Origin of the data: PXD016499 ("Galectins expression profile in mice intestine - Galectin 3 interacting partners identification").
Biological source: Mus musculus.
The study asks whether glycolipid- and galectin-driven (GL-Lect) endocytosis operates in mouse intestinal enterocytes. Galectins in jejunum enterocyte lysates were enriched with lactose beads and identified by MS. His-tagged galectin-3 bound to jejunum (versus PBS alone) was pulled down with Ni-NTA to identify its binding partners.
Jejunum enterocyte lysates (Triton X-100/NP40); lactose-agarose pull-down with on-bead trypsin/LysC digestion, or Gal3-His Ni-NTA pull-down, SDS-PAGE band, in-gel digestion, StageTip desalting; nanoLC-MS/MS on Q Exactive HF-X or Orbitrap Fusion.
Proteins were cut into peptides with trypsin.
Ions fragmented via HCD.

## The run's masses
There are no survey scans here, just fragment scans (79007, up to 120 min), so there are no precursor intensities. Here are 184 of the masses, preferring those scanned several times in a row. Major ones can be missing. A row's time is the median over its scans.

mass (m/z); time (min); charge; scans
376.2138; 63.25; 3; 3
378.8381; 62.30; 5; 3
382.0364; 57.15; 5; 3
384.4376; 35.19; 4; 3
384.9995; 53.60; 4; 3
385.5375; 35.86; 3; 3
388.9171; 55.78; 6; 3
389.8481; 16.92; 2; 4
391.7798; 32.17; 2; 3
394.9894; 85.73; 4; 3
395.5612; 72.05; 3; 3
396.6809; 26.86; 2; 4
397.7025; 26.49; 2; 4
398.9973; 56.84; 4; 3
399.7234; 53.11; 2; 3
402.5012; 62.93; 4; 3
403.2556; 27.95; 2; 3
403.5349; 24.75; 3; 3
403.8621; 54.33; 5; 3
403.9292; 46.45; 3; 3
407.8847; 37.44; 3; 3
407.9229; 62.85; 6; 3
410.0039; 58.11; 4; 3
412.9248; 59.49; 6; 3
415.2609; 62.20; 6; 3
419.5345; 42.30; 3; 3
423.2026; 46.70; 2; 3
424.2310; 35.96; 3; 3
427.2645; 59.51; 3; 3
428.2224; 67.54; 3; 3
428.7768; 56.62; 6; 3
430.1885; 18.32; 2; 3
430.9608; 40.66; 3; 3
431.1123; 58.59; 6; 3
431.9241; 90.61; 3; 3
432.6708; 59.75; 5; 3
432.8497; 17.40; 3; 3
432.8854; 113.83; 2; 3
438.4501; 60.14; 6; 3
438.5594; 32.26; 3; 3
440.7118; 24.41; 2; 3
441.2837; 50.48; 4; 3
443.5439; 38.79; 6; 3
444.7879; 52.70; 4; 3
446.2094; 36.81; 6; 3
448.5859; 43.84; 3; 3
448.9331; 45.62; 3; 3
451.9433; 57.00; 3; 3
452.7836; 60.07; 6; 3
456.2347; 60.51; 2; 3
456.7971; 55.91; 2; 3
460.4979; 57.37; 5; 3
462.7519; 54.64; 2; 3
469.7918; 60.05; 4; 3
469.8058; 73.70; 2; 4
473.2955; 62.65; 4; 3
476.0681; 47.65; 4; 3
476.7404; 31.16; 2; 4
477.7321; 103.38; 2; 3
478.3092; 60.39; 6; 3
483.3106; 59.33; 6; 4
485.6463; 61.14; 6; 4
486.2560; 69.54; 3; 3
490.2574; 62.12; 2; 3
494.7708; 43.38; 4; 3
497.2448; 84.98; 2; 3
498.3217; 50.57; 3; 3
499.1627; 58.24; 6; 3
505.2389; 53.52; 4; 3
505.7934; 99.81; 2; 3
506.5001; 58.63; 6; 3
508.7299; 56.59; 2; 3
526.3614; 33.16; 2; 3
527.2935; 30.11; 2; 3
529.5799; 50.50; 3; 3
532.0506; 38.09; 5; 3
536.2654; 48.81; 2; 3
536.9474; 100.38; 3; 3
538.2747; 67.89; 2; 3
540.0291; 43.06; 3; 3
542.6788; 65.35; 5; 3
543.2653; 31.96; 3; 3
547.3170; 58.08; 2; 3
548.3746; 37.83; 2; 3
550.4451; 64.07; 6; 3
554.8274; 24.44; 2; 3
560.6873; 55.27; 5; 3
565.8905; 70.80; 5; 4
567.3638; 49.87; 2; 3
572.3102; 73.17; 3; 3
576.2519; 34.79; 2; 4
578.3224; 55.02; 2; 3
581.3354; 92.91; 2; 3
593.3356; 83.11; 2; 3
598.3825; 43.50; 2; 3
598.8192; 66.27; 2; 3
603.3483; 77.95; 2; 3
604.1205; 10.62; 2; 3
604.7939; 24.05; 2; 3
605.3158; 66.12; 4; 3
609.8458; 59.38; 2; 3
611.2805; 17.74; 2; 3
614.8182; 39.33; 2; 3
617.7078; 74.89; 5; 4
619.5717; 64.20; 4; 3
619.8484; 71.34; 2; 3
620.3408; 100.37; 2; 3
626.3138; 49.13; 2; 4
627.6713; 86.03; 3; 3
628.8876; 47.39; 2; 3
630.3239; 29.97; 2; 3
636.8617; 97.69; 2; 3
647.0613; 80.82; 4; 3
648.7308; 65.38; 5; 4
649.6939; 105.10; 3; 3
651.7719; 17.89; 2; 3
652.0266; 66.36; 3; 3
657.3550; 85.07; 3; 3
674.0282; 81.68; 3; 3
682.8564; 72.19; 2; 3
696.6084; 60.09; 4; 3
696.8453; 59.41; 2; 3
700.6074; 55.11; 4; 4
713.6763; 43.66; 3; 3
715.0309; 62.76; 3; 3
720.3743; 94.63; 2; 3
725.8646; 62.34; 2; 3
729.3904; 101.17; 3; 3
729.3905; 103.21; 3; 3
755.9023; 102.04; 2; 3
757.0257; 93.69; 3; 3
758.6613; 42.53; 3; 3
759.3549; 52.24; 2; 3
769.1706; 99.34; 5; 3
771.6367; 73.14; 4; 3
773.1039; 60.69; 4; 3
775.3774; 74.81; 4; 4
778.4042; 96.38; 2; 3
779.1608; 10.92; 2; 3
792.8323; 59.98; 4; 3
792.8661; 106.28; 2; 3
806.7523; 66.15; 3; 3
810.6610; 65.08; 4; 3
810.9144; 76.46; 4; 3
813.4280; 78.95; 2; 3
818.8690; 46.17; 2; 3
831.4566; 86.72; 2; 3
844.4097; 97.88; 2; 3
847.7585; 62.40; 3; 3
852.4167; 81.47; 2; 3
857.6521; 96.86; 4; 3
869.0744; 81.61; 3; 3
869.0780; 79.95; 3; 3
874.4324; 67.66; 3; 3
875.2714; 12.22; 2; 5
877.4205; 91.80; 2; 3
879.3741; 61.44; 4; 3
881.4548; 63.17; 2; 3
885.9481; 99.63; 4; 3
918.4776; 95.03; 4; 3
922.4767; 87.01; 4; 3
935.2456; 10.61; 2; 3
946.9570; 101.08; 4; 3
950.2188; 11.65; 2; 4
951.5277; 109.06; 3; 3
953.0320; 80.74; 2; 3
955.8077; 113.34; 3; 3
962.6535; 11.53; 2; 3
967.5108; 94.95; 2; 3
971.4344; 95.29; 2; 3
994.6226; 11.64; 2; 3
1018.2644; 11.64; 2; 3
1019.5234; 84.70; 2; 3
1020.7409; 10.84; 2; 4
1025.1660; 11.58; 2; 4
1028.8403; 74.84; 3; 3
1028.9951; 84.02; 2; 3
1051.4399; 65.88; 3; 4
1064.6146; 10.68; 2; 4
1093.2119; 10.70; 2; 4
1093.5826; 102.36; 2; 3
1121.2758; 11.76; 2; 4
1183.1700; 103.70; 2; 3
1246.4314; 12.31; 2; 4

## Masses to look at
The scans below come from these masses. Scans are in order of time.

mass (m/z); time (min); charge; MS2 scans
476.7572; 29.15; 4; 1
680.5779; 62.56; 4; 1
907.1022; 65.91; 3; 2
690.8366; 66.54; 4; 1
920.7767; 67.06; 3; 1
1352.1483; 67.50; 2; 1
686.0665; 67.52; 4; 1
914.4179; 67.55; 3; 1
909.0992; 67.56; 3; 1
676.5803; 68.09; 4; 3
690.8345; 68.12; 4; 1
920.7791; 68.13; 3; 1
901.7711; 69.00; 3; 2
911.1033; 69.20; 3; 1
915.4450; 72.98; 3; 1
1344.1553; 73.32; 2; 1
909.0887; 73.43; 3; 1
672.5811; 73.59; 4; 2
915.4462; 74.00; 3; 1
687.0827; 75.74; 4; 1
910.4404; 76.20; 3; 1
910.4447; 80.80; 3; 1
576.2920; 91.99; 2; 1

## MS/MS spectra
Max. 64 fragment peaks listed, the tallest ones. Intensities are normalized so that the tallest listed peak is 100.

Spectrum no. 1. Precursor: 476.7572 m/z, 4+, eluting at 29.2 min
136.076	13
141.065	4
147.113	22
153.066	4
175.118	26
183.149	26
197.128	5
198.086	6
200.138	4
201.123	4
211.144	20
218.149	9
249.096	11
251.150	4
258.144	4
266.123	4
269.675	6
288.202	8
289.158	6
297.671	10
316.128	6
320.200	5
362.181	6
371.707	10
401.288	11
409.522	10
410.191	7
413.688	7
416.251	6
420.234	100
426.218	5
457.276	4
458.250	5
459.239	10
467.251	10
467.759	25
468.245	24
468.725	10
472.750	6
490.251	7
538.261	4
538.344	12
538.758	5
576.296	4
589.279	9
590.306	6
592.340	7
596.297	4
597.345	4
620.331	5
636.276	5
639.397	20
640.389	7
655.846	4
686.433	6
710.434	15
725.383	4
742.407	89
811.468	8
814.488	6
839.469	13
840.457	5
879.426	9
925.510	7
Assignments:
| m/z | ion |
|---|---|
| 175.12 | y1 |
| 200.14 | b2 |
| 258.14 | SGL internal |
| 269.68 | y4^2 |
| 288.20 | y2 |
| 289.16 | b6-17^2 |
| 297.67 | b6^2 |
| 320.20 | y5^2 |
| 401.29 | y3 |
| 426.22 | b9^2 |
| 457.28 | b5 |
| 490.25 | b10^2 |
| 538.26 | b11-18^2 |
| 538.34 | y4 |
| 538.76 | b11-17^2 |
| 576.30 | y10-17^2 |
| 589.28 | b12-17^2 |
| 620.33 | y11^2 |
| 639.40 | y5 |
| 655.85 | y12^2 |
| 710.43 | y6 |
| 811.47 | y7 |
| 925.51 | y8 |
Leading candidate: KASGLHAADQNTATHLIR
ID confidence: 99%

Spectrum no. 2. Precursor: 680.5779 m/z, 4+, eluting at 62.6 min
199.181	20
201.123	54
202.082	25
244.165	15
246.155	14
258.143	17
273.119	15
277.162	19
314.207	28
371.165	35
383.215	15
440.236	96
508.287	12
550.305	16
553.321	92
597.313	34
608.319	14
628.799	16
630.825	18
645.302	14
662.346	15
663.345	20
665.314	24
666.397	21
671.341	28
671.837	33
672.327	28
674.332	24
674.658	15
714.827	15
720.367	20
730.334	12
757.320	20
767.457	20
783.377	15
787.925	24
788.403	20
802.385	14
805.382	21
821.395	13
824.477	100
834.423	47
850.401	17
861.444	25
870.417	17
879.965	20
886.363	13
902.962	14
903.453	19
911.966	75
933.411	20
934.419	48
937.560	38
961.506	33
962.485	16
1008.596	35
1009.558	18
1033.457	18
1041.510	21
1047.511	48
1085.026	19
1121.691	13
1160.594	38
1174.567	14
Assignments:
| m/z | ion |
|---|---|
| 202.08 | SGG internal |
| 246.16 | y2 |
| 258.14 | b3 |
| 277.16 | y5^2 |
| 383.22 | y3 |
| 440.24 | y4 |
| 553.32 | y5 |
| 666.40 | y6 |
| 767.46 | y7 |
| 783.38 | y22^3 |
| 787.93 | y16^2 |
| 802.39 | y23^3 |
| 821.40 | y24^3 |
| 824.48 | y8 |
| 850.40 | y25^3 |
| 937.56 | y9 |
| 1008.60 | y10 |
| 1121.69 | y11 |
| 1174.57 | y22^2 |
Leading candidate: AVSGGYSC(cam)VTM(diox)GGDHSLAIGTIIGHAR
ID confidence: 85%

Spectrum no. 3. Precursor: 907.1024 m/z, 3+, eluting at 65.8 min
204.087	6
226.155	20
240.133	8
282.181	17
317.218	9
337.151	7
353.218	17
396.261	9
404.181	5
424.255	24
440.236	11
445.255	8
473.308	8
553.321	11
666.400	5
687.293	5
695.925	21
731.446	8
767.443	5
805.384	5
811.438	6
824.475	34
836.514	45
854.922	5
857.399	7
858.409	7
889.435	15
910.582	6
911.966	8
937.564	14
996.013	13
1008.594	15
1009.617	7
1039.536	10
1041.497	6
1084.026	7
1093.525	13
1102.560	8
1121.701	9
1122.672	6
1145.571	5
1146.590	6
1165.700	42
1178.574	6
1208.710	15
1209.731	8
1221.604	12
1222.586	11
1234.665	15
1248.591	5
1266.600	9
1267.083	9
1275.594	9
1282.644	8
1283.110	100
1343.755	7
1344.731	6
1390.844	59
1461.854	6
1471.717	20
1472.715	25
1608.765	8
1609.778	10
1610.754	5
Assignments:
| m/z | ion |
|---|---|
| 240.13 | b3-18 |
| 440.24 | y4 |
| 553.32 | y5 |
| 666.40 | y6 |
| 767.44 | y7 |
| 824.48 | y8 |
| 937.56 | y9 |
| 1008.59 | y10 |
| 1084.03 | y21-18^2 |
| 1208.71 | y12 |
| 1222.59 | y24-18^2 |
| 1266.60 | y25-17^2 |
Leading candidate: AVSGGYSC(cam)VTM(diox)GGDHSLAIGTIIGHAR
ID confidence: 30%

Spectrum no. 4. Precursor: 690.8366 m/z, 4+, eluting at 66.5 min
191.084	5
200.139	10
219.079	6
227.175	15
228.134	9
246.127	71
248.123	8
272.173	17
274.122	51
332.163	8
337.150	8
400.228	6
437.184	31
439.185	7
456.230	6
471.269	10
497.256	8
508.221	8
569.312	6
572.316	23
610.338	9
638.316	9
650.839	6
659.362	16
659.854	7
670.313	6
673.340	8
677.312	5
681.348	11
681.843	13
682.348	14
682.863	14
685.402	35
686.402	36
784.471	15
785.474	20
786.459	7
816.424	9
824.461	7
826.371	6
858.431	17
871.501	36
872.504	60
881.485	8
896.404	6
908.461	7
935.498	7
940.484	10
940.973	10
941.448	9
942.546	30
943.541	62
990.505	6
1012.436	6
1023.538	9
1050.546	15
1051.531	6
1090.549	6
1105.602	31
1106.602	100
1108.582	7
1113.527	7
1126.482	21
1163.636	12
Assignments:
| m/z | ion |
|---|---|
| 497.26 | y4 |
| 610.34 | y5 |
| 816.42 | y16^2 |
| 824.46 | y7 |
| 881.49 | y8 |
| 908.46 | y18-64^2 |
| 940.48 | y18^2 |
| 1113.53 | y21^2 |
Leading candidate: AVSGGYSC(cam)VTM(ox)GGDHSLAIGTIIGH(cam)AR
ID confidence: 35%

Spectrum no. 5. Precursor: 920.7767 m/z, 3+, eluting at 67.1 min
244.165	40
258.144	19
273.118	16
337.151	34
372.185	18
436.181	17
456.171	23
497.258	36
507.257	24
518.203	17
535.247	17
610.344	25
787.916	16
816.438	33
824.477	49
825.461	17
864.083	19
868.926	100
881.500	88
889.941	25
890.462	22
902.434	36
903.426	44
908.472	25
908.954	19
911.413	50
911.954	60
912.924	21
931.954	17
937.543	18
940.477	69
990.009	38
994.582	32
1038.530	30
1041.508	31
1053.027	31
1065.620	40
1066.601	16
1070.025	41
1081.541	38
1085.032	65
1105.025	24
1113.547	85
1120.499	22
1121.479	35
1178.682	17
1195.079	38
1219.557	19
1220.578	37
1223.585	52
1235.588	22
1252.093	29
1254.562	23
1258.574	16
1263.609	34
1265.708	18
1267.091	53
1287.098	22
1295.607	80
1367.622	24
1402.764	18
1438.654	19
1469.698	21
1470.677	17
Assignments:
| m/z | ion |
|---|---|
| 258.14 | b3 |
| 372.19 | b5 |
| 497.26 | y4 |
| 507.26 | a6 |
| 535.25 | b6 |
| 610.34 | y5 |
| 787.92 | y15^2 |
| 816.44 | y16^2 |
| 824.48 | y7 |
| 881.50 | y8 |
| 889.94 | y17^2 |
| 908.47 | y18-64^2 |
| 931.95 | y18-17^2 |
| 940.48 | y18^2 |
| 990.01 | y19^2 |
| 994.58 | y9 |
| 1065.62 | y10 |
| 1070.03 | y20^2 |
| 1081.54 | y21-64^2 |
| 1105.03 | y21-17^2 |
| 1113.55 | y21^2 |
| 1178.68 | y11 |
| 1195.08 | y22^2 |
| 1223.59 | y23^2 |
| 1252.09 | y24^2 |
| 1263.61 | y25-64^2 |
| 1265.71 | y12 |
| 1287.10 | y25-17^2 |
| 1295.61 | y25^2 |
| 1402.76 | y13 |
Leading candidate: AVSGGYSC(cam)VTM(ox)GGDHSLAIGTIIGH(cam)AR
ID confidence: 70%

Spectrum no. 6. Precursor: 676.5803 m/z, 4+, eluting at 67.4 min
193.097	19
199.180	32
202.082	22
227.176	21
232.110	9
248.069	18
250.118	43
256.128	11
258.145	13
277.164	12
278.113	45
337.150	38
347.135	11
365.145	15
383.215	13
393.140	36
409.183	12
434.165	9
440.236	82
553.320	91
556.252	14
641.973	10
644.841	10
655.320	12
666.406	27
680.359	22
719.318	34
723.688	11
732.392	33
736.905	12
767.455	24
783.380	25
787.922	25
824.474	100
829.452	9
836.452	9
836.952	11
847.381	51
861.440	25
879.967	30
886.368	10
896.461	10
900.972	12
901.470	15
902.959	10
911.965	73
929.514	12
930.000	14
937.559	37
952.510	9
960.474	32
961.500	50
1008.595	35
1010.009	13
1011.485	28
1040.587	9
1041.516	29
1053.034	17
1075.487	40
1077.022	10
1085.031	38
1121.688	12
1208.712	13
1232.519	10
Relative to scan 2, this peptide measures about 15.99 Da lighter. Shared peaks include scan 2's y5^2, y6, y7, y8, y9, y10, y11 and y16^2.
Assignments:
| m/z | ion |
|---|---|
| 199.18 | II-28 internal |
| 202.08 | SGG internal |
| 227.18 | II internal |
| 248.07 | SC(cam) internal |
| 258.15 | b3 |
| 277.16 | y5^2 |
| 365.15 | SGGY internal |
| 383.22 | y3 |
| 440.24 | y4 |
| 553.32 | y5 |
| 666.41 | y6 |
| 723.69 | y21^3 |
| 767.46 | y7 |
| 787.92 | y16^2 |
| 824.47 | y8 |
| 861.44 | y17^2 |
| 879.97 | y18-64^2 |
| 902.96 | y18-18^2 |
| 911.97 | y18^2 |
| 937.56 | y9 |
| 961.50 | y19^2 |
| 1008.60 | y10 |
| 1041.52 | y20^2 |
| 1053.03 | y21-64^2 |
| 1085.03 | y21^2 |
| 1121.69 | y11 |
| 1208.71 | y12 |
Leading candidate: AVSGGYSC(cam)VTM(ox)GGDHSLAIGTIIGHAR
ID confidence: 99%
Probably co-isolated: NYDIQYFSM(ox)R, charge 2, m/z 676.80; its peaks: b2 278.11, b3 393.14, y3 409.18, y4 556.25, y5 719.32, y6 847.38, y8 1075.49

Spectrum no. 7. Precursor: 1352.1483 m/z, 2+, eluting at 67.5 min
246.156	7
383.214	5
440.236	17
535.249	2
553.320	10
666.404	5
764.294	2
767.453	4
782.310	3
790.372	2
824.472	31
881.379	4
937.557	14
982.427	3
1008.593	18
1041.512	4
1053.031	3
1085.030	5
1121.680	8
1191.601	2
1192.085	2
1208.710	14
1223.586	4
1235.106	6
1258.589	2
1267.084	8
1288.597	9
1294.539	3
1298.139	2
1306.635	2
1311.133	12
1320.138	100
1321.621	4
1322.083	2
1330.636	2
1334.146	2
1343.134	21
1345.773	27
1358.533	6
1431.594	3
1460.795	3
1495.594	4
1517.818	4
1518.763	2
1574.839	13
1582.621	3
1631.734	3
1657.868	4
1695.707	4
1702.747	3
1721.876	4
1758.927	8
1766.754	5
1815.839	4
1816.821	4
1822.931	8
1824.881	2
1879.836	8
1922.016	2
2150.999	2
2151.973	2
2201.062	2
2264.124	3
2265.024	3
Same neutral mass as scan 6, in a different charge state and at about the same time. The peaks in common include scan 6's y7, y8, y9, y10, y11, y12, y20^2 and y21^2.
Assignments:
| m/z | ion |
|---|---|
| 246.16 | y2 |
| 383.21 | y3 |
| 440.24 | y4 |
| 535.25 | b6 |
| 553.32 | y5 |
| 666.40 | y6 |
| 767.45 | y7 |
| 782.31 | b8 |
| 824.47 | y8 |
| 881.38 | b9 |
| 937.56 | y9 |
| 982.43 | b10 |
| 1008.59 | y10 |
| 1041.51 | y20^2 |
| 1053.03 | y21-64^2 |
| 1085.03 | y21^2 |
| 1121.68 | y11 |
| 1208.71 | y12 |
| 1223.59 | y24^2 |
| 1258.59 | y25-17^2 |
| 1294.54 | b14-64 |
| 1343.13 | parent-18^2 |
| 1345.77 | y13 |
| 1358.53 | b14 |
| 1431.59 | b15-64 |
| 1460.80 | y14 |
| 1495.59 | b15 |
| 1517.82 | y15 |
| 1574.84 | y16 |
| 1582.62 | b16 |
| 1657.87 | y17-64 |
| 1695.71 | b17 |
| 1702.75 | b18-64 |
| 1721.88 | y17 |
| 1758.93 | y18-64 |
| 1766.75 | b18 |
| 1815.84 | b19-64 |
| 1822.93 | y18 |
| 1879.84 | b19 |
| 2151.00 | b22 |
Leading candidate: AVSGGYSC(cam)VTM(ox)GGDHSLAIGTIIGHAR
ID confidence: 99%

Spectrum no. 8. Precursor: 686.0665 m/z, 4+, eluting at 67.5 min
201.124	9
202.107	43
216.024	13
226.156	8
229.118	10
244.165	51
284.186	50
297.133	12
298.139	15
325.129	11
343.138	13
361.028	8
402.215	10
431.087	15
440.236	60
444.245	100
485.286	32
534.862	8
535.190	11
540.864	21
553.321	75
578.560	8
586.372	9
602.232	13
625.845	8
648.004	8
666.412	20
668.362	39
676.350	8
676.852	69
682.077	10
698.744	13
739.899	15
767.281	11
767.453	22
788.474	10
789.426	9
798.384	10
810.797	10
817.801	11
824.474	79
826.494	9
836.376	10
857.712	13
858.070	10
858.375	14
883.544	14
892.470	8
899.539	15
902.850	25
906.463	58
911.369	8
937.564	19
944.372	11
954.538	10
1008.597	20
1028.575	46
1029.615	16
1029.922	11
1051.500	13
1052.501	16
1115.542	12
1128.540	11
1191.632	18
Assignments:
| m/z | ion |
|---|---|
| 440.24 | y4 |
| 553.32 | y5 |
| 666.41 | y6 |
| 767.28 | b15^2 |
| 767.45 | y7 |
| 798.38 | y16-17^2 |
| 810.80 | b16^2 |
| 824.47 | y8 |
| 857.71 | y25^3 |
| 902.85 | b18^2 |
| 937.56 | y9 |
| 1008.60 | y10 |
| 1051.50 | y20-18^2 |
Leading candidate: AVSGGYSC(cam)VTM(ox)GGDHSLAIGTIIGHAR with a calcium ion in place of two protons (+37.947 Da); the site is not settled
ID confidence: 40%

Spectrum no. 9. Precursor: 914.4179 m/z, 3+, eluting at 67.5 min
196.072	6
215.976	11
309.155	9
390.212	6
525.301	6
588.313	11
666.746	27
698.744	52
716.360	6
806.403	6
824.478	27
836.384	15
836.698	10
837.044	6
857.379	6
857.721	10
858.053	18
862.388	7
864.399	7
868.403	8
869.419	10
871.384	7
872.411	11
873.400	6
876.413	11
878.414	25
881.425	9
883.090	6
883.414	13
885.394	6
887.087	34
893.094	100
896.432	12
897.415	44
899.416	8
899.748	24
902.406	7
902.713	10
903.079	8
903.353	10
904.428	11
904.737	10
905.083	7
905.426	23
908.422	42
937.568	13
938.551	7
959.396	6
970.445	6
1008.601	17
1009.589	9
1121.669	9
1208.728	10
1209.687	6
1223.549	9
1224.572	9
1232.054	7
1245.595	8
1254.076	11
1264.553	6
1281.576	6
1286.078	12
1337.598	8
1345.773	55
Assignments:
| m/z | ion |
|---|---|
| 824.48 | y8 |
| 857.72 | y25^3 |
| 858.05 | y25^3+i |
| 893.09 | parent-64^3 |
| 908.42 | parent-18^3 |
| 937.57 | y9 |
| 959.40 | b19^2 |
| 1008.60 | y10 |
| 1208.73 | y12 |
| 1254.08 | y25-64^2 |
| 1286.08 | y25^2 |
| 1345.77 | y13 |
Leading candidate: AVSGGYSC(cam)VTM(ox)GGDHSLAIGTIIGHAR with a calcium ion in place of two protons (+37.947 Da); the site is not settled
ID confidence: 40%

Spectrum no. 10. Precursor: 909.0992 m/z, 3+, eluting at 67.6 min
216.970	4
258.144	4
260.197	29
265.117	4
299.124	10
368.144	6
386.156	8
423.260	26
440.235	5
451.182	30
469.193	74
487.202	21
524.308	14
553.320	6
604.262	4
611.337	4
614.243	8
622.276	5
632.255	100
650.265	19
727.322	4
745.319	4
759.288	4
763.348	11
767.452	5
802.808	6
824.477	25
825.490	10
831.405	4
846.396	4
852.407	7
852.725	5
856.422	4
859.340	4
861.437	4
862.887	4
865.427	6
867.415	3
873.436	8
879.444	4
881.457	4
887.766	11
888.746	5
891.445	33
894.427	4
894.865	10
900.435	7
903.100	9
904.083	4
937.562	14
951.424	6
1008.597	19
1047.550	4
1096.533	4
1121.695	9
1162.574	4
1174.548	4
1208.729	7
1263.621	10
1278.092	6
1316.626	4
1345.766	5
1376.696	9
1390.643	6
Assignments:
| m/z | ion |
|---|---|
| 258.14 | b3 |
| 440.24 | y4 |
| 553.32 | y5 |
| 604.26 | b7-18 |
| 622.28 | b7 |
| 759.29 | b15^2 |
| 767.45 | y7 |
| 802.81 | b16^2 |
| 824.48 | y8 |
| 859.34 | b17^2 |
| 887.77 | parent-64^3 |
| 894.87 | b18^2 |
| 903.10 | parent-18^3 |
| 937.56 | y9 |
| 951.42 | b19^2 |
| 1008.60 | y10 |
| 1121.70 | y11 |
| 1208.73 | y12 |
| 1278.09 | y25^2 |
| 1345.77 | y13 |
Leading candidate: AVSGGYSC(cam)VTM(ox)GGDHSLAIGTIIGHAR + a sodium ion in place of a proton (+21.982 Da) (site open)
ID confidence: 40%

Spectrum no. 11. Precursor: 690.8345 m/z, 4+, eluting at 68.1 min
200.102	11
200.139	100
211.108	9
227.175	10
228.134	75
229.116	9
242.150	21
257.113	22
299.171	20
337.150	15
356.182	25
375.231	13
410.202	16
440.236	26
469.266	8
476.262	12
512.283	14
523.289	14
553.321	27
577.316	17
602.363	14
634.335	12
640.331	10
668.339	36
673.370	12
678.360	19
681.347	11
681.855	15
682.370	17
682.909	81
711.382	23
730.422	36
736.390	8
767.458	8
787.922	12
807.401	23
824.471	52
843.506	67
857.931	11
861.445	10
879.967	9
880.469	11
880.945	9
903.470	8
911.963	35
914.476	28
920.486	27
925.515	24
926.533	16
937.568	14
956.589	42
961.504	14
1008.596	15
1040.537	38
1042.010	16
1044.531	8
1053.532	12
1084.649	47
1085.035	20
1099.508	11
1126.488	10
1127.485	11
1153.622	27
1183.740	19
Assignments:
| m/z | ion |
|---|---|
| 200.14 | a2 |
| 228.13 | b2 |
| 242.15 | AIG internal |
| 375.23 | y7-18^2 |
| 440.24 | y4 |
| 553.32 | y5 |
| 767.46 | y7 |
| 787.92 | y16^2 |
| 824.47 | y8 |
| 861.45 | y17^2 |
| 879.97 | y18-64^2 |
| 880.47 | y18-64^2+i |
| 911.96 | y18^2 |
| 937.57 | y9 |
| 961.50 | y19^2 |
| 1008.60 | y10 |
| 1085.04 | y21^2 |
Leading candidate: (cam)-AVSGGYSC(cam)VTM(ox)GGDHSLAIGTIIGHAR
ID confidence: 30%

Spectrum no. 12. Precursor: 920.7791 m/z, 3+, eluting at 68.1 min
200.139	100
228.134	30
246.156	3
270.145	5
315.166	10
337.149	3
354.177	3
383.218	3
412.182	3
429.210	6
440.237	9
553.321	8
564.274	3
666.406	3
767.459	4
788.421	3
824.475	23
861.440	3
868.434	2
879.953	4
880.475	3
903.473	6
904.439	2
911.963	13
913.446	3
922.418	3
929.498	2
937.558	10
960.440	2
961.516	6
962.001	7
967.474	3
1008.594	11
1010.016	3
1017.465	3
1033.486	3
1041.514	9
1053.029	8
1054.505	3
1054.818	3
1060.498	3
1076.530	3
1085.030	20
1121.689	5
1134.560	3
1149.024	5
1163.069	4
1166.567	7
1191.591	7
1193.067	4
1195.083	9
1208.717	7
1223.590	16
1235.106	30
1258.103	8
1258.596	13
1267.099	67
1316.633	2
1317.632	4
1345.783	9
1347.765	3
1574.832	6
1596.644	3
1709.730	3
Against scan 6, this peptide measures about 57.02 Da heavier. Recurring here: that scan's y10, y11, y12, y17^2, y18^2, y19^2, y20^2 and y21^2. Shifted by that mass: scan 6's b3 to 315.17.
Assignments:
| m/z | ion |
|---|---|
| 200.14 | a2 |
| 228.13 | b2 |
| 246.16 | y2 |
| 315.17 | b3 |
| 354.18 | b4-18 |
| 383.22 | y3 |
| 429.21 | b5 |
| 440.24 | y4 |
| 553.32 | y5 |
| 666.41 | y6 |
| 767.46 | y7 |
| 824.48 | y8 |
| 861.44 | y17^2 |
| 911.96 | y18^2 |
| 929.50 | y19-64^2 |
| 937.56 | y9 |
| 961.52 | y19^2 |
| 1008.59 | y10 |
| 1041.51 | y20^2 |
| 1053.03 | y21-64^2 |
| 1076.53 | y21-17^2 |
| 1085.03 | y21^2 |
| 1121.69 | y11 |
| 1134.56 | y22-64^2 |
| 1163.07 | y23-64^2 |
| 1166.57 | y22^2 |
| 1191.59 | y24-64^2 |
| 1195.08 | y23^2 |
| 1208.72 | y12 |
| 1223.59 | y24^2 |
| 1235.11 | y25-64^2 |
| 1258.10 | b25^2 |
| 1258.60 | y25-17^2 |
| 1267.10 | y25^2 |
| 1316.63 | y26^2 |
| 1345.78 | y13 |
| 1574.83 | y16 |
Leading candidate: (cam)-AVSGGYSC(cam)VTM(ox)GGDHSLAIGTIIGHAR
ID confidence: 85%

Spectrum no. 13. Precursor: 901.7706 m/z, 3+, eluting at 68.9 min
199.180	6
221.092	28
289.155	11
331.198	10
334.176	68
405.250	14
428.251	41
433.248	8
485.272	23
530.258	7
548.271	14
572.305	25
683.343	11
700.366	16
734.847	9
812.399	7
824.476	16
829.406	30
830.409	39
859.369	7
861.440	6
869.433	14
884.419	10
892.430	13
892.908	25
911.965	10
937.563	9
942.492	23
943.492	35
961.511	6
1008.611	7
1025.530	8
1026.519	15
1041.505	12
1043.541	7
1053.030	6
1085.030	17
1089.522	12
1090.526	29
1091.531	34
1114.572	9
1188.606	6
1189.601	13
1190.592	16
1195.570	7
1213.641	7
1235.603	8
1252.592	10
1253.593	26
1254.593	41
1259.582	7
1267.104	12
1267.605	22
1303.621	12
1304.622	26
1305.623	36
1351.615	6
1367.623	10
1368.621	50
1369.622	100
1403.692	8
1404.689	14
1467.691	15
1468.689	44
The same neutral mass as scan 6, in a different charge state, but 2 min later. Recurring here: that scan's y8, y9, y10, y17^2, y18^2, y19^2, y20^2 and y21^2.
Assignments:
| m/z | ion |
|---|---|
| 824.48 | y8 |
| 861.44 | y17^2 |
| 911.97 | y18^2 |
| 937.56 | y9 |
| 961.51 | y19^2 |
| 1008.61 | y10 |
| 1041.51 | y20^2 |
| 1053.03 | y21-64^2 |
| 1085.03 | y21^2 |
| 1267.10 | y25^2 |
| 1267.61 | y25^2+i |
Leading candidate: AVSGGYSC(cam)VTM(ox)GGDHSLAIGTIIGHAR
ID confidence: 90%

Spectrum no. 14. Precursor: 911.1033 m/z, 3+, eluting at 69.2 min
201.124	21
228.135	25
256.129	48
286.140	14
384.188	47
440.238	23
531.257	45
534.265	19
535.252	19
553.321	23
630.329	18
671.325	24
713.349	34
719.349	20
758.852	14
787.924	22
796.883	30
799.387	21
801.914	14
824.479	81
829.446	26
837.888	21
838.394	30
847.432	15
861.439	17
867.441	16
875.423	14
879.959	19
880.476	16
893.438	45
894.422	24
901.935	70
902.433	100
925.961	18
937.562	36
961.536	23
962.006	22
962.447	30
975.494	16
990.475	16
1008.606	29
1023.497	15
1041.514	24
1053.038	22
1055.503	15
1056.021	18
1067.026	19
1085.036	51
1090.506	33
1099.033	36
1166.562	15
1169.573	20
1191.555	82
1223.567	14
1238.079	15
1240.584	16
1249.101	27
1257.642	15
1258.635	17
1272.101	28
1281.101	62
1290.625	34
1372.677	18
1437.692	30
Assignments:
| m/z | ion |
|---|---|
| 286.14 | b3 |
| 440.24 | y4 |
| 553.32 | y5 |
| 787.92 | y16^2 |
| 824.48 | y8 |
| 829.45 | y17-64^2 |
| 861.44 | y17^2 |
| 937.56 | y9 |
| 1008.61 | y10 |
| 1041.51 | y20^2 |
| 1053.04 | y21-64^2 |
| 1085.04 | y21^2 |
| 1166.56 | y22^2 |
| 1223.57 | y24^2 |
| 1249.10 | y25-64^2 |
| 1272.10 | y25-18^2 |
| 1281.10 | y25^2 |
Leading candidate: AVS(fo)GGYSC(cam)VTM(ox)GGDHSLAIGTIIGHAR
ID confidence: 25%
Lower-ranked matches: AVSGGYSC(cam)VT(fo)M(ox)GGDHSLAIGTIIGHAR (prob. 10%)
The fragments leave the site open.

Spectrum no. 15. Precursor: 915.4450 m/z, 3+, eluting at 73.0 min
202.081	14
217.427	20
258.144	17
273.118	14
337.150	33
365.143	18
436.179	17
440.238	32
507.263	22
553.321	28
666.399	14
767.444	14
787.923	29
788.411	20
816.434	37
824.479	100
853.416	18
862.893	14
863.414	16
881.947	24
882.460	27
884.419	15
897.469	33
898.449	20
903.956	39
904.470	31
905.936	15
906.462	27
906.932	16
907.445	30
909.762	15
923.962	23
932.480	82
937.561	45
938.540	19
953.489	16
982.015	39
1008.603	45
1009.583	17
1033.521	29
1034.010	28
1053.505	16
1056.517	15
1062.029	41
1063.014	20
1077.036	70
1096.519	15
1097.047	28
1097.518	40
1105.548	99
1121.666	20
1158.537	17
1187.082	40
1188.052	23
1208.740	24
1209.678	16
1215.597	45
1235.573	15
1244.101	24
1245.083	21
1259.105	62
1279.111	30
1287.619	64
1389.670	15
Assignments:
| m/z | ion |
|---|---|
| 202.08 | SGG internal |
| 258.14 | b3 |
| 440.24 | y4 |
| 553.32 | y5 |
| 666.40 | y6 |
| 767.44 | y7 |
| 787.92 | y15^2 |
| 816.43 | y16^2 |
| 824.48 | y8 |
| 881.95 | y17^2 |
| 909.76 | parent-17^3 |
| 923.96 | y18-17^2 |
| 932.48 | y18^2 |
| 937.56 | y9 |
| 982.02 | y19^2 |
| 1008.60 | y10 |
| 1053.51 | y20-17^2 |
| 1062.03 | y20^2 |
| 1096.52 | b22^2 |
| 1097.05 | y21-17^2 |
| 1105.55 | y21^2 |
| 1121.67 | y11 |
| 1187.08 | y22^2 |
| 1215.60 | y23^2 |
| 1235.57 | y24-17^2 |
| 1244.10 | y24^2 |
| 1279.11 | y25-17^2 |
| 1287.62 | y25^2 |
Leading candidate: AVSGGYSC(cam)VTMGGDH(cam)SLAIGTIIGHAR
ID confidence: 40%
Lower-ranked matches: AVSGGYSC(cam)VTMGGD(cam)HSLAIGTIIGHAR (prob. 30%)
The fragments leave the site open.

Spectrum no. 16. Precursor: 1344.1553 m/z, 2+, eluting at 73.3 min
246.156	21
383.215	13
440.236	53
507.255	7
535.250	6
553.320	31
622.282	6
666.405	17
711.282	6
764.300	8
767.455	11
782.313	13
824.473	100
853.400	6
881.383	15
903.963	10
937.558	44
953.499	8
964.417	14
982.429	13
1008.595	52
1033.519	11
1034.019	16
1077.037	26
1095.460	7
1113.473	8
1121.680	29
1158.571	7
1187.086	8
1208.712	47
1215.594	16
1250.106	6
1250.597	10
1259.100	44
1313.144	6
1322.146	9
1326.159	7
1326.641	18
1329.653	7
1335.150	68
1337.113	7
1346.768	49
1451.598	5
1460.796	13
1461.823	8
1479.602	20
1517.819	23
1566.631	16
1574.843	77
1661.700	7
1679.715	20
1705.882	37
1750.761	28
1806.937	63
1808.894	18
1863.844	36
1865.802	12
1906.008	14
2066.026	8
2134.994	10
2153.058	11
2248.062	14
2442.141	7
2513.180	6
Against scan 7, the neutral mass is about 15.99 Da lighter. The peaks in common include that scan's y8, y9, y10, y11, y12, y14, y15 and y16. Shifted by that mass: scan 7's b15 to 1479.60, b16 to 1566.63, b17 to 1679.72, b18 to 1750.76, b19 to 1863.84.
Assignments:
| m/z | ion |
|---|---|
| 246.16 | y2 |
| 383.22 | y3 |
| 440.24 | y4 |
| 507.26 | a6 |
| 535.25 | b6 |
| 553.32 | y5 |
| 622.28 | b7 |
| 666.41 | y6 |
| 764.30 | b8-18 |
| 767.46 | y7 |
| 782.31 | b8 |
| 824.47 | y8 |
| 881.38 | b9 |
| 903.96 | y18^2 |
| 937.56 | y9 |
| 953.50 | y19^2 |
| 964.42 | b10-18 |
| 982.43 | b10 |
| 1008.60 | y10 |
| 1033.52 | y20^2 |
| 1034.02 | y20^2+i |
| 1077.04 | y21^2 |
| 1095.46 | b11-18 |
| 1113.47 | b11 |
| 1121.68 | y11 |
| 1158.57 | y22^2 |
| 1187.09 | y23^2 |
| 1208.71 | y12 |
| 1215.59 | y24^2 |
| 1250.11 | y25-18^2 |
| 1250.60 | y25-17^2 |
| 1259.10 | y25^2 |
| 1335.15 | parent-18^2 |
| 1451.60 | a15 |
| 1460.80 | y14 |
| 1479.60 | b15 |
| 1517.82 | y15 |
| 1566.63 | b16 |
| 1574.84 | y16 |
| 1661.70 | b17-18 |
| 1679.72 | b17 |
| 1705.88 | y17 |
| 1750.76 | b18 |
| 1806.94 | y18 |
| 1863.84 | b19 |
| 1906.01 | y19 |
| 2066.03 | y20 |
| 2134.99 | b22 |
| 2153.06 | y21 |
| 2248.06 | b23 |
| 2442.14 | b25 |
| 2513.18 | b26 |
Leading candidate: AVSGGYSC(cam)VTMGGDHSLAIGTIIGHAR
ID confidence: 99%

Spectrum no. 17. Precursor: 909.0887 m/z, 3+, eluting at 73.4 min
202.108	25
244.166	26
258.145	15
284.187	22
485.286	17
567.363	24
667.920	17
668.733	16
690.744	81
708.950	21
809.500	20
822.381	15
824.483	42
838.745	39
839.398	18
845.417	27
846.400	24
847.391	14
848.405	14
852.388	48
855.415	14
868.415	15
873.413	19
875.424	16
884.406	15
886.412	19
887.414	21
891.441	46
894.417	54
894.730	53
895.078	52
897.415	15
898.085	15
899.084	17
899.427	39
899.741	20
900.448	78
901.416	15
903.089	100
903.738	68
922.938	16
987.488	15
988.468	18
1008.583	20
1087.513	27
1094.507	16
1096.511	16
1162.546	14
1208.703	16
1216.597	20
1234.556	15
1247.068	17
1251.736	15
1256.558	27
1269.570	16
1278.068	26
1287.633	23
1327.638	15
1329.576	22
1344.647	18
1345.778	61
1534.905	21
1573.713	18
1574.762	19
Assignments:
| m/z | ion |
|---|---|
| 258.15 | b3 |
| 824.48 | y8 |
| 852.39 | y25^3 |
| 903.09 | parent-18^3 |
| 922.94 | y18^2 |
| 1008.58 | y10 |
| 1087.51 | y21-17^2 |
| 1208.70 | y12 |
| 1234.56 | y24^2 |
| 1269.57 | y25-17^2 |
| 1278.07 | y25^2 |
| 1345.78 | y13 |
Leading candidate: AVSGGYSC(cam)VTMGGDHSLAIGTIIGHAR with a calcium ion in place of two protons (+37.947 Da); the site is not settled
ID confidence: 40%

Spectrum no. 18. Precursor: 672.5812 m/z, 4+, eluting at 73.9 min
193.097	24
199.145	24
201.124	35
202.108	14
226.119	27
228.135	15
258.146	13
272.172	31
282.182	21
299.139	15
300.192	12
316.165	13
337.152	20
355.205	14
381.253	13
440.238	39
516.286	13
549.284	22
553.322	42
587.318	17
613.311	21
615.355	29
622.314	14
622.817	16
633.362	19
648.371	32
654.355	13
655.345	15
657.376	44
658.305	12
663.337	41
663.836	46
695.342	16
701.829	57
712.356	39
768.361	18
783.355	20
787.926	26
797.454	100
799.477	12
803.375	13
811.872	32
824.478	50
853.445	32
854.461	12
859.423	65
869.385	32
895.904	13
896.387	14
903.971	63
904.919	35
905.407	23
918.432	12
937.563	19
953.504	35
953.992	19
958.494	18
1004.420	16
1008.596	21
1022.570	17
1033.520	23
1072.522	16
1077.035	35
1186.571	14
The same neutral mass as scan 16, in a different charge state. The peaks in common include that scan's y5, y8, y9, y10, y18^2, y19^2, y20^2 and y21^2.
Assignments:
| m/z | ion |
|---|---|
| 258.15 | b3 |
| 440.24 | y4 |
| 553.32 | y5 |
| 787.93 | y16^2 |
| 824.48 | y8 |
| 853.45 | y17^2 |
| 903.97 | y18^2 |
| 937.56 | y9 |
| 953.50 | y19^2 |
| 1008.60 | y10 |
| 1033.52 | y20^2 |
| 1077.04 | y21^2 |
Leading candidate: AVSGGYSC(cam)VTMGGDHSLAIGTIIGHAR
ID confidence: 90%

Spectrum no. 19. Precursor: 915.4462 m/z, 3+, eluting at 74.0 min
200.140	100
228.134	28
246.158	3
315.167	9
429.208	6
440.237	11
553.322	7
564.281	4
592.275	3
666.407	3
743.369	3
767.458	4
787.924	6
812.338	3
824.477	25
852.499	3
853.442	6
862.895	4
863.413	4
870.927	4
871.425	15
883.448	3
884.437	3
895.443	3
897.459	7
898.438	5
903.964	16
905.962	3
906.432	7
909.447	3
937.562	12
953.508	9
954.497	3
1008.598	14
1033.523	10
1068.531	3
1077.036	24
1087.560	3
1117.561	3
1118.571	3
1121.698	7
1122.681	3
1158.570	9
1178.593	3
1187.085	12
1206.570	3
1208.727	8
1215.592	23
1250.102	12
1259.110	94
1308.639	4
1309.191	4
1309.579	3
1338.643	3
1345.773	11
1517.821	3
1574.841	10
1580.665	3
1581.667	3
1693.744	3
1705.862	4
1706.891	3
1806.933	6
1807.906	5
Compared with scan 16, this peptide measures about 57.02 Da heavier. Recurring here: scan 16's y18^2, y19^2, y20^2, y21^2, y22^2, y23^2, y24^2 and y25^2. Moved by the same mass: scan 16's b6 to 592.28.
Assignments:
| m/z | ion |
|---|---|
| 200.14 | a2 |
| 228.13 | b2 |
| 246.16 | y2 |
| 315.17 | b3 |
| 429.21 | b5 |
| 440.24 | y4 |
| 553.32 | y5 |
| 564.28 | a6 |
| 592.28 | b6 |
| 666.41 | y6 |
| 767.46 | y7 |
| 787.92 | y16^2 |
| 812.34 | b16^2 |
| 824.48 | y8 |
| 853.44 | y17^2 |
| 903.96 | y18^2 |
| 909.45 | parent-18^3 |
| 937.56 | y9 |
| 953.51 | y19^2 |
| 1008.60 | y10 |
| 1033.52 | y20^2 |
| 1068.53 | y21-17^2 |
| 1077.04 | y21^2 |
| 1121.70 | y11 |
| 1158.57 | y22^2 |
| 1187.09 | y23^2 |
| 1206.57 | y24-18^2 |
| 1208.73 | y12 |
| 1215.59 | y24^2 |
| 1250.10 | b25^2 |
| 1259.11 | y25^2 |
| 1308.64 | y26^2 |
| 1345.77 | y13 |
| 1517.82 | y15 |
| 1574.84 | y16 |
| 1705.86 | y17 |
| 1806.93 | y18 |
Leading candidate: (cam)-AVSGGYSC(cam)VTMGGDHSLAIGTIIGHAR
ID confidence: 85%

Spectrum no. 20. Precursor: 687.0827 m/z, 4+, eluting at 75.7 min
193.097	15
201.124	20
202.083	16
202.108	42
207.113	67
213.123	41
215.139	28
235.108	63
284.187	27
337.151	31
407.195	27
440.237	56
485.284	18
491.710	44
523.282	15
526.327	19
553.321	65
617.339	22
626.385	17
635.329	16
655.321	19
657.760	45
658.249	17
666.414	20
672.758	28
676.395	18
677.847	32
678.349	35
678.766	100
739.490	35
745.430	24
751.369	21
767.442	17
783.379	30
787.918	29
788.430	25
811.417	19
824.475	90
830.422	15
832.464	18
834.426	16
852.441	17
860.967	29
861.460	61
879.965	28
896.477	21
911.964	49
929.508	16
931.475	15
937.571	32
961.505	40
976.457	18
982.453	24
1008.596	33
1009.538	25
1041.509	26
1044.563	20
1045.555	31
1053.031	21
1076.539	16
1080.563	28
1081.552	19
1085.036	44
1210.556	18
Compared with scan 12, this peptide measures about 15.01 Da lighter. The peaks in common include scan 12's y7, y8, y9, y10, y18^2, y19^2, y20^2 and y21^2. Moved by the same mass: that scan's b2 to 213.12.
Assignments:
| m/z | ion |
|---|---|
| 202.08 | SGG internal |
| 213.12 | b2 |
| 440.24 | y4 |
| 553.32 | y5 |
| 666.41 | y6 |
| 767.44 | y7 |
| 787.92 | y16^2 |
| 824.48 | y8 |
| 852.44 | y17-18^2 |
| 879.97 | y18-64^2 |
| 911.96 | y18^2 |
| 937.57 | y9 |
| 961.51 | y19^2 |
| 1008.60 | y10 |
| 1041.51 | y20^2 |
| 1053.03 | y21-64^2 |
| 1085.04 | y21^2 |
Leading candidate: (ac)-AVSGGYSC(cam)VTM(ox)GGDHSLAIGTIIGHAR
ID confidence: 70%

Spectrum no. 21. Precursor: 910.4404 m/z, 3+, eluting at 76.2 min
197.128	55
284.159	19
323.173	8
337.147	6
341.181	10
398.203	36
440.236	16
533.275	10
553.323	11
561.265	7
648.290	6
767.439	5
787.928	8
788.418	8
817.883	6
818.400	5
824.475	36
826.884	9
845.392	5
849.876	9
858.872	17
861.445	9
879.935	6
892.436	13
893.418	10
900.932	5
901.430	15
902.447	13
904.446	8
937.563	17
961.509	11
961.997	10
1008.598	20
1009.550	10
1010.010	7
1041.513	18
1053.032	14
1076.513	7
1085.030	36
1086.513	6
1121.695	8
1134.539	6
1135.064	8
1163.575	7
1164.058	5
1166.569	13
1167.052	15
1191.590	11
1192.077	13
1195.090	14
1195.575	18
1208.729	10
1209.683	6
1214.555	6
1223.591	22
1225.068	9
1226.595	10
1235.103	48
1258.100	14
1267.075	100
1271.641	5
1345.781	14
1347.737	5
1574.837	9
Relative to scan 6, the neutral mass is about 26.01 Da heavier. The peaks in common include that scan's y10, y11, y12, y16^2, y17^2, y19^2, y20^2 and y21^2. Shifted by that mass: scan 6's b3 to 284.16.
Assignments:
| m/z | ion |
|---|---|
| 197.13 | b2 |
| 284.16 | b3 |
| 323.17 | b4-18 |
| 341.18 | b4 |
| 398.20 | b5 |
| 440.24 | y4 |
| 533.28 | a6 |
| 553.32 | y5 |
| 561.27 | b6 |
| 648.29 | b7 |
| 767.44 | y7 |
| 787.93 | y16^2 |
| 824.48 | y8 |
| 861.45 | y17^2 |
| 904.45 | parent-18^3 |
| 937.56 | y9 |
| 961.51 | y19^2 |
| 1008.60 | y10 |
| 1041.51 | y20^2 |
| 1053.03 | y21-64^2 |
| 1076.51 | y21-17^2 |
| 1085.03 | y21^2 |
| 1121.70 | y11 |
| 1166.57 | y22^2 |
| 1191.59 | y24-64^2 |
| 1195.09 | y23^2 |
| 1208.73 | y12 |
| 1214.56 | y24-18^2 |
| 1223.59 | y24^2 |
| 1235.10 | y25-64^2 |
| 1258.10 | y25-18^2 |
| 1267.08 | y25^2 |
| 1345.78 | y13 |
| 1574.84 | y16 |
Leading candidate: (+26)-AVSGGYSC(cam)VTM(ox)GGDHSLAIGTIIGHAR
ID confidence: 90%

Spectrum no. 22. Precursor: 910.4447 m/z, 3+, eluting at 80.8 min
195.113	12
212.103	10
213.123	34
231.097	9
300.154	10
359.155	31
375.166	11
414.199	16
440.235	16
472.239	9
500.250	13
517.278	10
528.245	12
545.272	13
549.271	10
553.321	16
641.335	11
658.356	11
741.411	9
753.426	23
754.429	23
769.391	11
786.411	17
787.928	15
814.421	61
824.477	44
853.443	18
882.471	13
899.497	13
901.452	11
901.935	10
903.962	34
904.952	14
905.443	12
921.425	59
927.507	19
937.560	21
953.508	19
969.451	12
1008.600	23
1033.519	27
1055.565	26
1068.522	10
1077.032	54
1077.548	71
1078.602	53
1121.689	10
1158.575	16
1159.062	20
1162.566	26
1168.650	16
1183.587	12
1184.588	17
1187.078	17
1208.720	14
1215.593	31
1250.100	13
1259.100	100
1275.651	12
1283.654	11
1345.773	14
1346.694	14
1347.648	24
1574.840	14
Compared with scan 19, the neutral mass is about 15.00 Da lighter. The peaks in common include that scan's y18^2, y19^2, y20^2, y21^2, y22^2, y23^2, y24^2 and y25^2. Shifted by that mass: that scan's b2 to 213.12, b3 to 300.15, b5 to 414.20.
Assignments:
| m/z | ion |
|---|---|
| 195.11 | b2-18 |
| 213.12 | b2 |
| 300.15 | b3 |
| 414.20 | b5 |
| 440.24 | y4 |
| 553.32 | y5 |
| 787.93 | y16^2 |
| 824.48 | y8 |
| 853.44 | y17^2 |
| 903.96 | y18^2 |
| 937.56 | y9 |
| 953.51 | y19^2 |
| 1008.60 | y10 |
| 1033.52 | y20^2 |
| 1068.52 | y21-17^2 |
| 1077.03 | y21^2 |
| 1121.69 | y11 |
| 1158.58 | y22^2 |
| 1187.08 | y23^2 |
| 1208.72 | y12 |
| 1215.59 | y24^2 |
| 1250.10 | y25-18^2 |
| 1259.10 | y25^2 |
| 1345.77 | y13 |
| 1574.84 | y16 |
Leading candidate: (ac)-AVSGGYSC(cam)VTMGGDHSLAIGTIIGHAR
ID confidence: 80%

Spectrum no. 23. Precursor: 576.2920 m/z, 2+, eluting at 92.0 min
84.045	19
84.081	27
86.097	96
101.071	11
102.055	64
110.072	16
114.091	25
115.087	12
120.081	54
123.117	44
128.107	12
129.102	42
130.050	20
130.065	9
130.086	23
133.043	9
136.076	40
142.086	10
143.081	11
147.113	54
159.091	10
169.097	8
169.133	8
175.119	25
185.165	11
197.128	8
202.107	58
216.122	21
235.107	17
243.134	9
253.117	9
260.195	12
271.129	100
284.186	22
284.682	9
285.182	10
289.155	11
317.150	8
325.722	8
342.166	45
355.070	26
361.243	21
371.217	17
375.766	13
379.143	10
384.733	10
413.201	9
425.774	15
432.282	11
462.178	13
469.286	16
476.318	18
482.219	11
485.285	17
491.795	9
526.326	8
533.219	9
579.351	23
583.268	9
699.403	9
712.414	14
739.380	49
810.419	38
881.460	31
Assignments:
| m/z | ion |
|---|---|
| 84.05 | imm(E-18) |
| 84.08 | imm(K-17) |
| 86.10 | imm(L/I) |
| 102.06 | imm(E) |
| 114.09 | a1 |
| 115.09 | AA-28 internal |
| 120.08 | imm(F) |
| 129.10 | y1-18 |
| 130.09 | y1-17 |
| 133.04 | imm(C(cam)) |
| 142.09 | b1 |
| 143.08 | AA internal |
| 147.11 | y1 |
| 243.13 | a2 |
| 253.12 | b2-18 |
| 260.20 | y2 |
| 271.13 | b2 |
| 342.17 | b3 |
| 361.24 | y3 |
| 379.14 | AC(cam)F internal |
| 413.20 | b4 |
| 432.28 | y4 |
| 579.35 | y5 |
| 739.38 | y6 |
| 810.42 | y7 |
| 881.46 | y8 |
Leading candidate: (fo)-IEAAC(cam)FATIK
ID confidence: 90%

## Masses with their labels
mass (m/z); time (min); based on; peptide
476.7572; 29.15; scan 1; KASGLHAADQNTATHLIR
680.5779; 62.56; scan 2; AVSGGYSC(cam)VTM(diox)GGDHSLAIGTIIGHAR
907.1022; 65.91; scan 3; AVSGGYSC(cam)VTM(diox)GGDHSLAIGTIIGHAR (only a guess)
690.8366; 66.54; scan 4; AVSGGYSC(cam)VTM(ox)GGDHSLAIGTIIGH(cam)AR (only a guess)
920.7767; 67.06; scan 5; AVSGGYSC(cam)VTM(ox)GGDHSLAIGTIIGH(cam)AR (uncertain)
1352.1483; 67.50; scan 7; AVSGGYSC(cam)VTM(ox)GGDHSLAIGTIIGHAR
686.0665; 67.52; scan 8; AVSGGYSC(cam)VTM(ox)GGDHSLAIGTIIGHAR with a calcium ion in place of two protons (+37.947 Da) (unlocalised) (only a guess)
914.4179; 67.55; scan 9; AVSGGYSC(cam)VTM(ox)GGDHSLAIGTIIGHAR, carrying a calcium ion in place of two protons (+37.947 Da) at an undetermined site (only a guess)
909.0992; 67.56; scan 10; AVSGGYSC(cam)VTM(ox)GGDHSLAIGTIIGHAR and a sodium ion in place of a proton (+21.982 Da), position not fixed by the fragments (only a guess)
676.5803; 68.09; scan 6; AVSGGYSC(cam)VTM(ox)GGDHSLAIGTIIGHAR
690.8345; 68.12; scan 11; (cam)-AVSGGYSC(cam)VTM(ox)GGDHSLAIGTIIGHAR (only a guess)
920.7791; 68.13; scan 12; (cam)-AVSGGYSC(cam)VTM(ox)GGDHSLAIGTIIGHAR
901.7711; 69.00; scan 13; AVSGGYSC(cam)VTM(ox)GGDHSLAIGTIIGHAR
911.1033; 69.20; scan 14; AVS(fo)GGYSC(cam)VTM(ox)GGDHSLAIGTIIGHAR (only a guess)
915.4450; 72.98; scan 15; AVSGGYSC(cam)VTMGGDH(cam)SLAIGTIIGHAR (only a guess)
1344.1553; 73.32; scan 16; AVSGGYSC(cam)VTMGGDHSLAIGTIIGHAR
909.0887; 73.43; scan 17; AVSGGYSC(cam)VTMGGDHSLAIGTIIGHAR and a calcium ion in place of two protons (+37.947 Da), position not fixed by the fragments (only a guess)
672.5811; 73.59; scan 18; AVSGGYSC(cam)VTMGGDHSLAIGTIIGHAR
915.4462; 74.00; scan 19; (cam)-AVSGGYSC(cam)VTMGGDHSLAIGTIIGHAR
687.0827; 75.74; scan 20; (ac)-AVSGGYSC(cam)VTM(ox)GGDHSLAIGTIIGHAR (uncertain)
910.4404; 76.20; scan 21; (+26)-AVSGGYSC(cam)VTM(ox)GGDHSLAIGTIIGHAR
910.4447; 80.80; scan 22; (ac)-AVSGGYSC(cam)VTMGGDHSLAIGTIIGHAR (uncertain)
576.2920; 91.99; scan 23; (fo)-IEAAC(cam)FATIK